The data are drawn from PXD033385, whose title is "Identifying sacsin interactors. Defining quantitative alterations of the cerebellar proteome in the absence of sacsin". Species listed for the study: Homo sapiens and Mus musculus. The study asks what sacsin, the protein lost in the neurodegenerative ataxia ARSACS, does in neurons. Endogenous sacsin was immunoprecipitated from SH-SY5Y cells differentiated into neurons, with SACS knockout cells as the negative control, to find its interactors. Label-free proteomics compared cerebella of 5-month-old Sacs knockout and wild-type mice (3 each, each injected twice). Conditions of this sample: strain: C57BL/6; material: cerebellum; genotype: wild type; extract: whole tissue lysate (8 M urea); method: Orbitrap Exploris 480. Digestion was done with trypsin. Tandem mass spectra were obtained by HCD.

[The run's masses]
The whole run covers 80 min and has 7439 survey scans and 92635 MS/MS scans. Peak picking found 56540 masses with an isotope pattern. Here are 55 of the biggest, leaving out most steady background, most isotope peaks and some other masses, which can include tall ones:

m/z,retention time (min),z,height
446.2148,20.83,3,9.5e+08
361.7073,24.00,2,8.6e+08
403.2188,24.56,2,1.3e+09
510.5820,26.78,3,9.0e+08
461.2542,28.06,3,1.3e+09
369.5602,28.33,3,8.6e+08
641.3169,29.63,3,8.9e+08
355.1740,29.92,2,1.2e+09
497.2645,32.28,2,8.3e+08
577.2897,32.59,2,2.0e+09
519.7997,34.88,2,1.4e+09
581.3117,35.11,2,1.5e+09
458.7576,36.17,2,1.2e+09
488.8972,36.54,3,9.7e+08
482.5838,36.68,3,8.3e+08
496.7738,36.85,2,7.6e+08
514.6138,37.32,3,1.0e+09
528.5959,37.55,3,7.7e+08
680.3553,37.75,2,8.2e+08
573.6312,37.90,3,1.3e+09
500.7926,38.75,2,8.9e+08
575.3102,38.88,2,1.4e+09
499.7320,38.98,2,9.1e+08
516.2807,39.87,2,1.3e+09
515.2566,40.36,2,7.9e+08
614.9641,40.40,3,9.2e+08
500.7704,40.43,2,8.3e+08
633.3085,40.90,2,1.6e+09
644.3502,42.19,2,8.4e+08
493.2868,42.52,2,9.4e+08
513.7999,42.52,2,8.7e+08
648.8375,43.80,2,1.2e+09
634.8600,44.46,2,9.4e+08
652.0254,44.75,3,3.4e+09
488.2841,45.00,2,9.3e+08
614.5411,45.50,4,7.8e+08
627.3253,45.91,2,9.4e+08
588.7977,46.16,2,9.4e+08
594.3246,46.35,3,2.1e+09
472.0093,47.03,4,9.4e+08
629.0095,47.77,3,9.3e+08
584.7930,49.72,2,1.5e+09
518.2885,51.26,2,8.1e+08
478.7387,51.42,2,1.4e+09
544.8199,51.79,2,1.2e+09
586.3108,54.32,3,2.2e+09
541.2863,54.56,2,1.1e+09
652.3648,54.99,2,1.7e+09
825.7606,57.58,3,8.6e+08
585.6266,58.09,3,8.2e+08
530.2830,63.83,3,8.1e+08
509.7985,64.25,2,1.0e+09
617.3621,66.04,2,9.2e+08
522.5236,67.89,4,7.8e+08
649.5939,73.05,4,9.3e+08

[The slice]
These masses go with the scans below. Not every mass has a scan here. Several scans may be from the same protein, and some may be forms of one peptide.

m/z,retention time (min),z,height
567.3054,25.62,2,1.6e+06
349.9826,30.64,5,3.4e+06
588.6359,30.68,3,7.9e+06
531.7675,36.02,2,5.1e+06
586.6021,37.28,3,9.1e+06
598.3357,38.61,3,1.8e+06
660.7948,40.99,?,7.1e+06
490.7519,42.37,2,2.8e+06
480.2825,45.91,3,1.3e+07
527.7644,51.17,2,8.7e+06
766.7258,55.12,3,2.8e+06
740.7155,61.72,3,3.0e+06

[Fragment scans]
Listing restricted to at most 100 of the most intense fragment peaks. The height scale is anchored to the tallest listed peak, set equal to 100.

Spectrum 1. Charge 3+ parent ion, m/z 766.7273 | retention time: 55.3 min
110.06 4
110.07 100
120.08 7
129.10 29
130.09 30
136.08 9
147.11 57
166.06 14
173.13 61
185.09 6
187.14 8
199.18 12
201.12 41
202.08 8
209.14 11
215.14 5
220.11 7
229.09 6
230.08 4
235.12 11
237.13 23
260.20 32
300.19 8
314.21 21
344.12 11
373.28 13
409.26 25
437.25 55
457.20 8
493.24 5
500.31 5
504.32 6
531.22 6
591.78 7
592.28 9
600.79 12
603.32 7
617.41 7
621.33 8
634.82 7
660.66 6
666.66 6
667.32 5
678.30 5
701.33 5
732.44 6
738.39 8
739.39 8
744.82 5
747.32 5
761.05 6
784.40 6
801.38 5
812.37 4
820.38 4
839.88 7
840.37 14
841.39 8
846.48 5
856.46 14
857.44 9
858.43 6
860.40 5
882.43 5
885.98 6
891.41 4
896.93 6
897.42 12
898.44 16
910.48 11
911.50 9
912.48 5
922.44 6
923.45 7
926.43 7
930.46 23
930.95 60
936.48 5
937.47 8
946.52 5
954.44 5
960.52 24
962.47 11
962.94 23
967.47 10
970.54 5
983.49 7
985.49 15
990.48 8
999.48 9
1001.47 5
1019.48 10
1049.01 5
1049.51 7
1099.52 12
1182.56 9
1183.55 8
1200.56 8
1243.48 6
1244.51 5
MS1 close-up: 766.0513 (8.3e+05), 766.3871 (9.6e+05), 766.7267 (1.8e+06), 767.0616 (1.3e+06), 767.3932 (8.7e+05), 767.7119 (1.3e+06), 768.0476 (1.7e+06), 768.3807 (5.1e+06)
Peak labels: 120.08 [imm(F)], 129.10 [y1-H2O+], 130.09 [y1-NH3+], 136.08 [imm(Y)], 147.11 [y1+], 187.14 [y3++], 199.18 [a2+], 260.20 [y2+], 373.28 [y3+], 504.32 [y4+], 897.42 [b15++], 898.44 [y15++], 954.44 [b16-NH3++], 962.47 [y16++], 962.94 [b16++], 1019.48 [b17++]
Ranking:
1. LIFQSC[Carbamidomethyl]DYKAFYLGSMLIK isolated at M+1: 0.55

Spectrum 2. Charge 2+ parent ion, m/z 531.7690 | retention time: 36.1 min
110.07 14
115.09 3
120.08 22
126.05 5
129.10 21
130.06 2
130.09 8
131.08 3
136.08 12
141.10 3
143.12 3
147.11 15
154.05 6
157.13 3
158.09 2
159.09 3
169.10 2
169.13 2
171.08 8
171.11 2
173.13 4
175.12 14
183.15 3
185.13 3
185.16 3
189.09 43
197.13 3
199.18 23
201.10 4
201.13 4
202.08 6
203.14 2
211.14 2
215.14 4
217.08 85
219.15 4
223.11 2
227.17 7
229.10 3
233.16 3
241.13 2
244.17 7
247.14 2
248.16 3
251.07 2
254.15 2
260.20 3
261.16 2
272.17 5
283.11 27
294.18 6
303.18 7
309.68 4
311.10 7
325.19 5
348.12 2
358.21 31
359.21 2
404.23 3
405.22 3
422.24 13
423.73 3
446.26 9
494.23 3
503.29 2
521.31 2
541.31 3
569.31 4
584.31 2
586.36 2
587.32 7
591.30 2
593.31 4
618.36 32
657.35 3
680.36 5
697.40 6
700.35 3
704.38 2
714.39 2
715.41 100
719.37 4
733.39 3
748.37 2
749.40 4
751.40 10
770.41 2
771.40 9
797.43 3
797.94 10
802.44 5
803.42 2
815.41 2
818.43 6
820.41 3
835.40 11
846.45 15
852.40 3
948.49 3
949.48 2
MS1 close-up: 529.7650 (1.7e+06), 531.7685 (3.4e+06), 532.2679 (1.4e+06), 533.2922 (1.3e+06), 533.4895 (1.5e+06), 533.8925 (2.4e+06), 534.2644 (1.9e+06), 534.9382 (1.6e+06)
Peak labels: 120.08 [imm(F)], 129.10 [y1-H2O+], 130.09 [y1-NH3+], 147.11 [y1+], 169.13 [internal PV-CO], 189.09 [a2+], 197.13 [internal PV], 201.10 [internal MP-CO], 217.08 [b2+], 229.10 [internal MP], 261.16 [y4++], 294.18 [y2+], 309.68 [y5++], 325.19 [internal PVQ], 348.12 [b3+], 358.21 [y6++], 404.23 [y3-H2O+], 405.22 [y3-NH3+], 422.24 [y3+], 423.73 [y7++], 521.31 [y4+], 569.31 [internal PPVQF], 618.36 [y5+], 715.41 [y6+], 846.45 [y7+]
Ranking:
1. SEMPPVQFK: 0.99

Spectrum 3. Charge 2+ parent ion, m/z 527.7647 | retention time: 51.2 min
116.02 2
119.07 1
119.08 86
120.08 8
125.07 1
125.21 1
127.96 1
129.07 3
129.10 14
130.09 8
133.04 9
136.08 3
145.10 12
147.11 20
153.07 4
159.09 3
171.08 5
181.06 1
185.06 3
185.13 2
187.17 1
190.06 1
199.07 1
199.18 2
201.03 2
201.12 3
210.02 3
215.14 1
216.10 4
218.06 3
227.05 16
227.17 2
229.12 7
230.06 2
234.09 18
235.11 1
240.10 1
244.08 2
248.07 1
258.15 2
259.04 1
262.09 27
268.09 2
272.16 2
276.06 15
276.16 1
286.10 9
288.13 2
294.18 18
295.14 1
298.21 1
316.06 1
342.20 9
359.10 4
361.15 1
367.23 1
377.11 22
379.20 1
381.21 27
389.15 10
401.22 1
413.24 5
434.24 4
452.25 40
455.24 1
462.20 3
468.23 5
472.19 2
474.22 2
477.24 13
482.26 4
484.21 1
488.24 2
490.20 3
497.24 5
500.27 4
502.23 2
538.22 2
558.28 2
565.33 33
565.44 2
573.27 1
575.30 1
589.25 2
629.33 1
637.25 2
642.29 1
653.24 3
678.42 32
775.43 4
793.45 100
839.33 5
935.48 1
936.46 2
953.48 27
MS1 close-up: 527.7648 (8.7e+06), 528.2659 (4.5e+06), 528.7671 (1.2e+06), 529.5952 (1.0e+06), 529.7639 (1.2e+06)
Peak labels: 120.08 [imm(F)], 129.10 [y1-H2O+], 130.09 [y1-NH3+], 133.04 [imm(C(cam))], 147.11 [y1+], 185.13 [internal LA], 199.18 [internal LL-CO], 201.12 [internal DL-CO], 227.17 [internal LL], 229.12 [internal DL], 234.09 [a2+], 235.11 [internal SF], 244.08 [b2-H2O+], 262.09 [b2+], 272.16 [internal LAS], 276.06 [internal C[Carbamidomethyl]D], 294.18 [y2+], 298.21 [internal LLA], 342.20 [internal DLL], 359.10 [b3-H2O+], 377.11 [b3+], 381.21 [y3+], 389.15 [internal C[Carbamidomethyl]DL], 413.24 [internal DLLA], 434.24 [y4-H2O+], 452.25 [y4+], 462.20 [a4+], 468.23 [y8-H2O++], 472.19 [b4-H2O+], 477.24 [y8++], 490.20 [b4+], 502.23 [internal C[Carbamidomethyl]DLL], 565.33 [y5+], 678.42 [y6+], 775.43 [y7-H2O+], 793.45 [y7+], 953.48 [y8+]
Ranking:
1. TC[Carbamidomethyl]DLLASFK: 0.99

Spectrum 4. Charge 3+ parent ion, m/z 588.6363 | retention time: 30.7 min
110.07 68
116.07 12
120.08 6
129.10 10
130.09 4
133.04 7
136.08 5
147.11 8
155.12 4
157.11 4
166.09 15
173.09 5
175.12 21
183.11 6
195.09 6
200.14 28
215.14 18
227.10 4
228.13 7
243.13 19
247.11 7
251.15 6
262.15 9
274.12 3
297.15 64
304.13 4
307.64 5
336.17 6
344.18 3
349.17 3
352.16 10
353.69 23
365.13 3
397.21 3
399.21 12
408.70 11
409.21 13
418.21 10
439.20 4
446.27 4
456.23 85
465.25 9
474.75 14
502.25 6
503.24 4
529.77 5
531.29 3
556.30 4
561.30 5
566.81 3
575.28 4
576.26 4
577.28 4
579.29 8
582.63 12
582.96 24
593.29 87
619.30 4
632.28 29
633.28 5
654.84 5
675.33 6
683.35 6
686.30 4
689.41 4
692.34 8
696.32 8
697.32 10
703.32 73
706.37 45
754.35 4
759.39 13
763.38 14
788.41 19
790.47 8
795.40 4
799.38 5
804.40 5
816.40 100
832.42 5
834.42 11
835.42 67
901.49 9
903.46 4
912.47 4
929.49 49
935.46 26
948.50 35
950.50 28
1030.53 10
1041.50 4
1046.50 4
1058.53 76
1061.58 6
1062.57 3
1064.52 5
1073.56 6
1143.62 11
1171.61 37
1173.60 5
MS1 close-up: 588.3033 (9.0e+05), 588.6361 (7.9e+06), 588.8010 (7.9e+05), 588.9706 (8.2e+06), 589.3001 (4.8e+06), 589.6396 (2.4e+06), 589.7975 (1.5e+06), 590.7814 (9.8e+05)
Peak labels: 110.07 [imm(H)], 157.11 [y1-H2O+], 175.12 [y1+], 195.09 [internal HG], 215.14 [internal LE-CO], 243.13 [internal LE], 251.15 [internal LH], 262.15 [y2+], 297.15 [y5++], 307.64 [b5-H2O++], 352.16 [b6++], 353.69 [y6++], 399.21 [y3+], 408.70 [b7++], 409.21 [y7-H2O++], 418.21 [y7++], 439.20 [y4-NH3+], 456.23 [y4+], 465.25 [b8++], 474.75 [y8++], 503.24 [b4+], 529.77 [b9++], 531.29 [y9++], 566.81 [y10++], 575.28 [y5-H2O+], 576.26 [y5-NH3+], 582.63 [precursor-H2O+++], 582.96 [precursor-NH3+++], 593.29 [y5+], 632.28 [b5+], 654.84 [b11++], 683.35 [b12++], 703.32 [b6+], 706.37 [y6+], 788.41 [a7+], 795.40 [b14++], 799.38 [b7-NH3+], 804.40 [y14++], 816.40 [b7+], 835.42 [y7+], 901.49 [a8+], 929.49 [b8+], 948.50 [y8+], 1030.53 [a9+], 1041.50 [b9-NH3+], 1058.53 [b9+], 1061.58 [y9+], 1143.62 [a10+], 1171.61 [b10+]
Ranking:
1. RNMTEALLELHGHSR: 0.99

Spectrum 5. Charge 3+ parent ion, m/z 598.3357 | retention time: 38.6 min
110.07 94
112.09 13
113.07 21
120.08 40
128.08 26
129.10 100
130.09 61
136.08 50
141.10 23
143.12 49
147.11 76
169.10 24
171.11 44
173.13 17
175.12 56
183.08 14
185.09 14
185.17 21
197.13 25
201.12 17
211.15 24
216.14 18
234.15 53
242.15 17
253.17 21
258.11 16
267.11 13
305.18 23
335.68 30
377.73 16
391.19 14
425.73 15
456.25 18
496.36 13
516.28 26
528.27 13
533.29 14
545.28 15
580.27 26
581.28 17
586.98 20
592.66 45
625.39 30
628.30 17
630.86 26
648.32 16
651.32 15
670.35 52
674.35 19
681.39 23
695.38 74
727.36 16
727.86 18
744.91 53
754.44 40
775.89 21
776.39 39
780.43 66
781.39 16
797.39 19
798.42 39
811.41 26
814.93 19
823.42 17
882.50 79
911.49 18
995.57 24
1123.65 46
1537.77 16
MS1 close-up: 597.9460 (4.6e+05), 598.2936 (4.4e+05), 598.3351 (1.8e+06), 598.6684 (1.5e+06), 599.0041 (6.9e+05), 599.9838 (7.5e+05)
Peak labels: 110.07 [imm(H)], 112.09 [imm(R-NH3)], 129.10 [y1-H2O+], 130.09 [y1-NH3+], 143.12 [internal VA-CO], 147.11 [y1+], 171.11 [internal VA], 216.14 [y2-H2O+], 234.15 [y2+], 242.15 [internal QL], 253.17 [b2-NH3+], 258.11 [internal EQ], 305.18 [y3+], 335.68 [y6++], 377.73 [b6++], 391.19 [y7-NH3++], 456.25 [y8++], 496.36 [b4+], 533.29 [y5+], 592.66 [precursor-NH3+++], 625.39 [b5+], 630.86 [b10++], 670.35 [y6+], 695.38 [b11++], 744.91 [b12++], 754.44 [b6+], 780.43 [b13++], 781.39 [y7-NH3+], 798.42 [y7+], 814.93 [b14-H2O++], 882.50 [b7+], 911.49 [y8+], 995.57 [b8+], 1123.65 [b9+]
Ranking:
1. IRLLEEQLQHEVASK: 0.99

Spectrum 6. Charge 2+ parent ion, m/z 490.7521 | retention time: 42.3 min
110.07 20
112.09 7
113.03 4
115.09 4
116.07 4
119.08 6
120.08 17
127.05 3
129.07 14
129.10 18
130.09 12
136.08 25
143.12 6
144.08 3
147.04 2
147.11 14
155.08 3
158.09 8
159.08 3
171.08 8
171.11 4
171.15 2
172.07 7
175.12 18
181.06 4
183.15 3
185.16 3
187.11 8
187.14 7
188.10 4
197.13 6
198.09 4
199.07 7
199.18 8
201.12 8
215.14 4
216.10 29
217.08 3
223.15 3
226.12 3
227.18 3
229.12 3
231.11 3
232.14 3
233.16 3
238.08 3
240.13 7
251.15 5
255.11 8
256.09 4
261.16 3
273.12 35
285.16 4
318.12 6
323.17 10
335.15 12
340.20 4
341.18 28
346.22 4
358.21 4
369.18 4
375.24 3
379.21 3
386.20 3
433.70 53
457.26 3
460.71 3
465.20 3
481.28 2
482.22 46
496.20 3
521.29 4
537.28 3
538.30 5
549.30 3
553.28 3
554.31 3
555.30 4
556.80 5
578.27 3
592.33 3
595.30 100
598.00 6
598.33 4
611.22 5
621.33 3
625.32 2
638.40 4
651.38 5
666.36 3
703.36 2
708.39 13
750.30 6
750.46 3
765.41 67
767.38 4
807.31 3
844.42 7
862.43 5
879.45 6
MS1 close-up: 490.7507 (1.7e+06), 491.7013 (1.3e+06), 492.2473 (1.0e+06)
Peak labels: 112.09 [imm(R-NH3)], 120.08 [imm(F)], 143.12 [internal GI-CO], 144.08 [internal NG-CO], 158.09 [y1-NH3+], 171.11 [internal GI], 172.07 [internal NG], 175.12 [y1+], 188.10 [a2+], 198.09 [b2-H2O+], 199.07 [b2-NH3+], 199.18 [internal IL-CO], 216.10 [b2+], 227.18 [internal IL], 232.14 [y2+], 233.16 [internal LF-CO], 255.11 [b3-H2O+], 256.09 [b3-NH3+], 261.16 [internal LF], 273.12 [b3+], 285.16 [internal NGI], 318.12 [y3-NH3+], 335.15 [y3+], 358.21 [a4+], 369.18 [b4-NH3+], 386.20 [b4+], 465.20 [y4-NH3+], 481.28 [b5-H2O+], 482.22 [y4+], 578.27 [y5-NH3+], 595.30 [y5+], 708.39 [y6+], 765.41 [y7+], 862.43 [y8-NH3+], 879.45 [y8+]
Ranking:
1. TNGILFCGR: 0.99

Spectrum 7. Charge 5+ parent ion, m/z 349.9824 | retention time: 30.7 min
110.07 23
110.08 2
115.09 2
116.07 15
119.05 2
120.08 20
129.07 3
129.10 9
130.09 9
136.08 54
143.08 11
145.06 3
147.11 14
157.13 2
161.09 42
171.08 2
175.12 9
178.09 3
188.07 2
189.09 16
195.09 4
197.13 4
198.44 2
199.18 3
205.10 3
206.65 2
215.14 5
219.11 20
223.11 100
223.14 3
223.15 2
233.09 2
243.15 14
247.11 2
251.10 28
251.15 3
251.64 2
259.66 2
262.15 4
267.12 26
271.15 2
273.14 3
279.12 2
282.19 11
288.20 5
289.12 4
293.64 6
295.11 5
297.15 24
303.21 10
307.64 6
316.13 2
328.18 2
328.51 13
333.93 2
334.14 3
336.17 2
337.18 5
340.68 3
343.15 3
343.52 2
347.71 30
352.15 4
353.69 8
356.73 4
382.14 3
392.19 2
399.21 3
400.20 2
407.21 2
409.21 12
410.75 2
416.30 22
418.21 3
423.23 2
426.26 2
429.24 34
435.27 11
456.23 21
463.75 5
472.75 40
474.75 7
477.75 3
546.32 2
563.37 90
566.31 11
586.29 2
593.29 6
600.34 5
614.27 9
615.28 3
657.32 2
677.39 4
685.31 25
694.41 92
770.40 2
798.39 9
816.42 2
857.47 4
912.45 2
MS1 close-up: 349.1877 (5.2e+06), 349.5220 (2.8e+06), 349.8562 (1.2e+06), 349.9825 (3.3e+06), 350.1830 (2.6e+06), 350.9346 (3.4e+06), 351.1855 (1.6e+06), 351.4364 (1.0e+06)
Relative to scan 4, the neutral mass is about 18.01 Da lighter. Recurring here: that scan's y2+, y3+, y4+, y5+, y5++, y6++, y7++ and y8++. Moved by the same mass, divided by the ion's charge: scan 4's b5+ to 614.27, b6+ to 685.31, b6++ to 343.15, b7+ to 798.39.
Peak labels: 110.07 [imm(H)], 175.12 [y1+], 198.44 [y5+++], 262.15 [y2+], 271.15 [b2+], 297.15 [y5++], 307.64 [b5++], 343.15 [b6++], 353.69 [y6++], 399.21 [y3+], 409.21 [y7-H2O++], 418.21 [y7++], 456.23 [y4+], 474.75 [y8++], 593.29 [y5+], 614.27 [b5+], 685.31 [b6+], 770.40 [a7+], 798.39 [b7+]
Ranking:
1. RNMT[Dehydrated]EALLELHGHSR: 0.60
2. RNMTE[Dehydrated]ALLELHGHSR: 0.25

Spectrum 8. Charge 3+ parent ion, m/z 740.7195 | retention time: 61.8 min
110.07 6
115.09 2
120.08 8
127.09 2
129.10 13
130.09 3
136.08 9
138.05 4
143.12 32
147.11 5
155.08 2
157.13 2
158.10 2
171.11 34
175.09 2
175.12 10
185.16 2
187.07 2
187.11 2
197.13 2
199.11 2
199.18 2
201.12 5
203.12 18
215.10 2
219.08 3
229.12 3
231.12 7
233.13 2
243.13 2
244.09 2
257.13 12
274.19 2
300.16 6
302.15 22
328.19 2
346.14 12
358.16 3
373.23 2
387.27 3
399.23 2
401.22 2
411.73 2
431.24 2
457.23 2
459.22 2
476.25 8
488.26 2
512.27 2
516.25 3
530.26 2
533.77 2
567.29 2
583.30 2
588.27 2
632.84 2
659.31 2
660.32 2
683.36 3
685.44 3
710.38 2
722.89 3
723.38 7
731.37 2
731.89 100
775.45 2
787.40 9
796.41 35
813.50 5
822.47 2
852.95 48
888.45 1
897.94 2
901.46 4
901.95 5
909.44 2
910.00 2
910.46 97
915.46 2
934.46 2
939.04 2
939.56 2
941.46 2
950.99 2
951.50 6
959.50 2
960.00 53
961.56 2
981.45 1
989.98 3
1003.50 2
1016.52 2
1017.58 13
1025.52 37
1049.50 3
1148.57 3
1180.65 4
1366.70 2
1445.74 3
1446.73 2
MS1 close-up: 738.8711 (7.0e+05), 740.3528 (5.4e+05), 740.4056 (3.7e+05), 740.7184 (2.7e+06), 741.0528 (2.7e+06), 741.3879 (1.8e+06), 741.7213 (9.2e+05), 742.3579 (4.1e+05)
Peak labels: 136.08 [imm(Y)], 143.12 [a2+], 171.11 [b2+], 175.12 [y1+], 187.11 [internal VD-CO], 199.11 [internal PT], 201.12 [internal TV], 203.12 [internal VM-CO], 215.10 [internal VD], 229.12 [internal DL], 231.12 [internal VM], 243.13 [internal LE], 302.15 [b3+], 328.19 [internal VDL], 346.14 [internal MVD], 358.16 [internal DLE], 401.22 [b4+], 411.73 [y7++], 457.23 [internal VDLE], 459.22 [internal MVDL], 476.25 [y8++], 512.27 [internal PTVVD], 516.25 [b5+], 533.77 [y9++], 567.29 [y5+], 583.30 [y10++], 632.84 [y11++], 683.36 [y12++], 722.89 [y13-H2O++], 731.89 [y13++], 787.40 [y14-H2O++], 796.41 [y14++], 822.47 [y7+], 852.95 [y15++], 901.46 [y16-H2O++], 901.95 [y16-NH3++], 910.46 [y16++], 950.99 [y17-H2O++], 951.50 [y8+], 960.00 [y17++], 1016.52 [y18-H2O++], 1025.52 [y18++], 1049.50 [y9-NH3+], 1148.57 [y10-NH3+], 1445.74 [y13-NH3+]
Ranking:
1. AVMVDLEPTVVDEVRAGTYR: 0.90

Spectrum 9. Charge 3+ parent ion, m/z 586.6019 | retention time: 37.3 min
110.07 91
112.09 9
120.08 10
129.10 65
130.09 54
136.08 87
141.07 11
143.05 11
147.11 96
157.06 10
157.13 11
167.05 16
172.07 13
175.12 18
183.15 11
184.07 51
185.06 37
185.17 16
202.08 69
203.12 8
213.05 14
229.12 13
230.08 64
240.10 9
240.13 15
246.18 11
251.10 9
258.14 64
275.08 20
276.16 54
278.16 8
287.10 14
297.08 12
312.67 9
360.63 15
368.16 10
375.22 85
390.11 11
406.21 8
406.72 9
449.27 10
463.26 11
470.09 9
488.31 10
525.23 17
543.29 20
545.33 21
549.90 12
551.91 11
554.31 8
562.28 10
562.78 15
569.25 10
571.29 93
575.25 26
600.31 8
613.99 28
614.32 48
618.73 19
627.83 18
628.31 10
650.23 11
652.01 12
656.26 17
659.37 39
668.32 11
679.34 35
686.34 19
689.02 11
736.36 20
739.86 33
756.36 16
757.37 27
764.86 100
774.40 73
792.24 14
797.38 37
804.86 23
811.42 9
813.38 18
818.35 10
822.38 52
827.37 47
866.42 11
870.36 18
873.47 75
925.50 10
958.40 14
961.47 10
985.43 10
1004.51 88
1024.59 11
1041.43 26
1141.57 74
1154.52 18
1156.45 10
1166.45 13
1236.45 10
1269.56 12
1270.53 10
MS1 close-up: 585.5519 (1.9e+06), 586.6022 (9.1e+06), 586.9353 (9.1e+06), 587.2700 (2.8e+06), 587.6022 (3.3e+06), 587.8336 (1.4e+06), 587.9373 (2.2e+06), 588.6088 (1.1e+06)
Peak labels: 110.07 [imm(H)], 129.10 [y1-H2O+], 130.09 [y1-NH3+], 147.11 [y1+], 172.07 [internal GN], 202.08 [a2+], 213.05 [b2-NH3+], 229.12 [internal VE], 230.08 [b2+], 258.14 [y2-H2O+], 275.08 [internal GNC], 276.16 [y2+], 287.10 [b3+], 375.22 [y3+], 390.11 [internal DGNC], 488.31 [y4+], 545.33 [y5+], 562.28 [y10-H2O++], 562.78 [y10-NH3++], 571.29 [y10++], 627.83 [y11++], 659.37 [y6+], 679.34 [y12++], 756.36 [y14-NH3++], 757.37 [y7-NH3+], 764.86 [y14++], 774.40 [y7+], 813.38 [y15-H2O++], 822.38 [y15++], 873.47 [y8+], 1004.51 [y9+], 1141.57 [y10+]
Ranking:
1. NDGNCIHMVDNGIVEK: 0.99

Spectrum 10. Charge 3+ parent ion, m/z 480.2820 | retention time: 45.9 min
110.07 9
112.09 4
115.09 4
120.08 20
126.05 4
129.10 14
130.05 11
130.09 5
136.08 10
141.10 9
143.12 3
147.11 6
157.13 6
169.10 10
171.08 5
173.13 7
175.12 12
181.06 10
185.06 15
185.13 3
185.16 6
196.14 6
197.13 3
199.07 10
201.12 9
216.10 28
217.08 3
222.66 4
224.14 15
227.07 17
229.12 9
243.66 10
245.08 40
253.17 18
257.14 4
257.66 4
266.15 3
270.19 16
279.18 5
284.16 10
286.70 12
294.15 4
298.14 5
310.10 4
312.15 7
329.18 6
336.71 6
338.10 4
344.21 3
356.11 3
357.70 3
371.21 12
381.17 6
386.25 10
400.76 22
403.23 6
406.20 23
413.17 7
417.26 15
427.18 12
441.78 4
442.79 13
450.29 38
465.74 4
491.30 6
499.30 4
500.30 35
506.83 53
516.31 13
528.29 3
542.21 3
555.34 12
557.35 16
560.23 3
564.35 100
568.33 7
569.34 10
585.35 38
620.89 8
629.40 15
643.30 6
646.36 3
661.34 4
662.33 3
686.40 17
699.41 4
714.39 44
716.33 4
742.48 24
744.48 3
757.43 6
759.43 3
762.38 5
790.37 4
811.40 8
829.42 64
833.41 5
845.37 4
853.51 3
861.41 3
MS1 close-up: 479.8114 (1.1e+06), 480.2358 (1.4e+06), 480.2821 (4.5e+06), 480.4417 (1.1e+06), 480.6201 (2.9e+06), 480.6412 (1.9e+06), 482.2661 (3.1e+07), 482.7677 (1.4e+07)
Peak labels: 112.09 [imm(R-NH3)], 129.10 [y1-H2O+], 130.09 [y1-NH3+], 147.11 [y1+], 171.08 [a2+], 181.06 [b2-H2O+], 199.07 [b2+], 284.16 [a3+], 286.70 [y4++], 294.15 [b3-H2O+], 298.14 [internal S[Dehydrated]ID], 312.15 [b3+], 344.21 [y5++], 400.76 [y6++], 427.18 [b4+], 441.78 [y7-NH3++], 450.29 [y7++], 506.83 [y8++], 555.34 [y9-H2O++], 564.35 [y9++], 620.89 [y10++]
Ranking:
1. ES[Dehydrated]IDLVLDRIRK: 0.55
2. E[Dehydrated]SIDLVLDRIRK: 0.35

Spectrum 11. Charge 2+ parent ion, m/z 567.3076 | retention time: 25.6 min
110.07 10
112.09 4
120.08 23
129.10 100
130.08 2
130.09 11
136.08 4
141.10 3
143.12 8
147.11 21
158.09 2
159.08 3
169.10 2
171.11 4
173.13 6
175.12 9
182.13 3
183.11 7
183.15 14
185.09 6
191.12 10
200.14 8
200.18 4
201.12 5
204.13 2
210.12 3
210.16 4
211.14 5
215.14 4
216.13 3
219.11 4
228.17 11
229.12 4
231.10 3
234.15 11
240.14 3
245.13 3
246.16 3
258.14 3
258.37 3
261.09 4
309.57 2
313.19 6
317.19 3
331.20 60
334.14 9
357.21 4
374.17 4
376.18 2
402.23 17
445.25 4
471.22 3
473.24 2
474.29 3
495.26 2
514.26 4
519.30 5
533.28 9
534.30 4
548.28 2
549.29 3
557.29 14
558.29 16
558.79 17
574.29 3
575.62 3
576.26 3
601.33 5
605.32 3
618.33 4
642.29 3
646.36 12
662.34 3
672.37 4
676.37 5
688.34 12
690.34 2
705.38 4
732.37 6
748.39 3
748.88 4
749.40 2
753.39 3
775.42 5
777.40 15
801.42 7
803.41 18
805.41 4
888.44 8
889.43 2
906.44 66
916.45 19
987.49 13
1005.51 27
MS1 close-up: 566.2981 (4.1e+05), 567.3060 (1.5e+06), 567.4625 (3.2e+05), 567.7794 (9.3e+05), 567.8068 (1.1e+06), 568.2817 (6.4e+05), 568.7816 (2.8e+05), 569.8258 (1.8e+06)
Peak labels: 129.10 [y1-H2O+], 130.09 [y1-NH3+], 141.10 [internal AP-CO], 147.11 [y1+], 169.10 [internal AP], 185.09 [internal PS], 200.18 [a2+], 201.12 [internal VE-CO], 210.16 [b2-H2O+], 211.14 [b2-NH3+], 216.13 [y2-H2O+], 228.17 [b2+], 229.12 [internal VE], 234.15 [y2+], 245.13 [internal ML], 261.09 [internal EM], 313.19 [y3-H2O+], 331.20 [y3+], 357.21 [b3+], 374.17 [internal EML], 376.18 [internal MLM], 402.23 [y4+], 471.22 [b4-NH3+], 533.28 [y5+], 558.29 [precursor-H2O++], 558.79 [precursor-NH3++], 601.33 [b5+], 646.36 [y6+], 732.37 [b6+], 775.42 [a7+], 777.40 [y7+], 803.41 [b7+], 888.44 [y8-H2O+], 889.43 [y8-NH3+], 906.44 [y8+], 987.49 [b9+], 1005.51 [y9+]
Ranking:
1. KVEMLMAPSK: 0.99

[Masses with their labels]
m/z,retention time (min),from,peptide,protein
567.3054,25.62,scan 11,KVEMLMAPSK,Ktn1
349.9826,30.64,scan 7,RNMT[Dehydrated]EALLELHGHSR (site uncertain),Coro2b
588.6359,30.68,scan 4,RNMTEALLELHGHSR,Coro2b
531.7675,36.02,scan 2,SEMPPVQFK,Rap1gds1
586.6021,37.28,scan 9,NDGNCIHMVDNGIVEK,Rap1gds1
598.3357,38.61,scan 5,IRLLEEQLQHEVASK,Ktn1
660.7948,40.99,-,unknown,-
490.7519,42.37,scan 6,TNGILFCGR,Serpinb6
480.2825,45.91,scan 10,ES[Dehydrated]IDLVLDRIRK (site uncertain),Tuba8
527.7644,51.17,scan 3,TC[Carbamidomethyl]DLLASFK,Serpinb6
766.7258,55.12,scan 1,LIFQSC[Carbamidomethyl]DYKAFYLGSMLIK isolated at M+1 (uncertain),"Anks1b, if the peptide is right"
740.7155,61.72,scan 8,AVMVDLEPTVVDEVRAGTYR,Tuba8

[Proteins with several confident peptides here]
- Scans 2 and 9: 2 peptides of Rap1 GTPase-GDP dissociation stimulator 1 (Rap1gds1, E9Q912). These scans cover residues 346-361 and 413-421 of its 607 residues.
- Scans 3 and 6: 2 peptides of Serpin B6 (Serpinb6, Q60854). These scans cover residues 101-109 and 366-374 of its 378 residues.
- Scans 5 and 11: 2 peptides of Kinectin (Ktn1, Q61595). These scans cover residues 182-191 and 685-699 of its 1327 residues.
- Scans 8 and 10: 2 peptides of Tubulin alpha-8 chain (Tuba8, Q9JJZ2). These scans cover residues 65-84 and 113-124 of its 449 residues.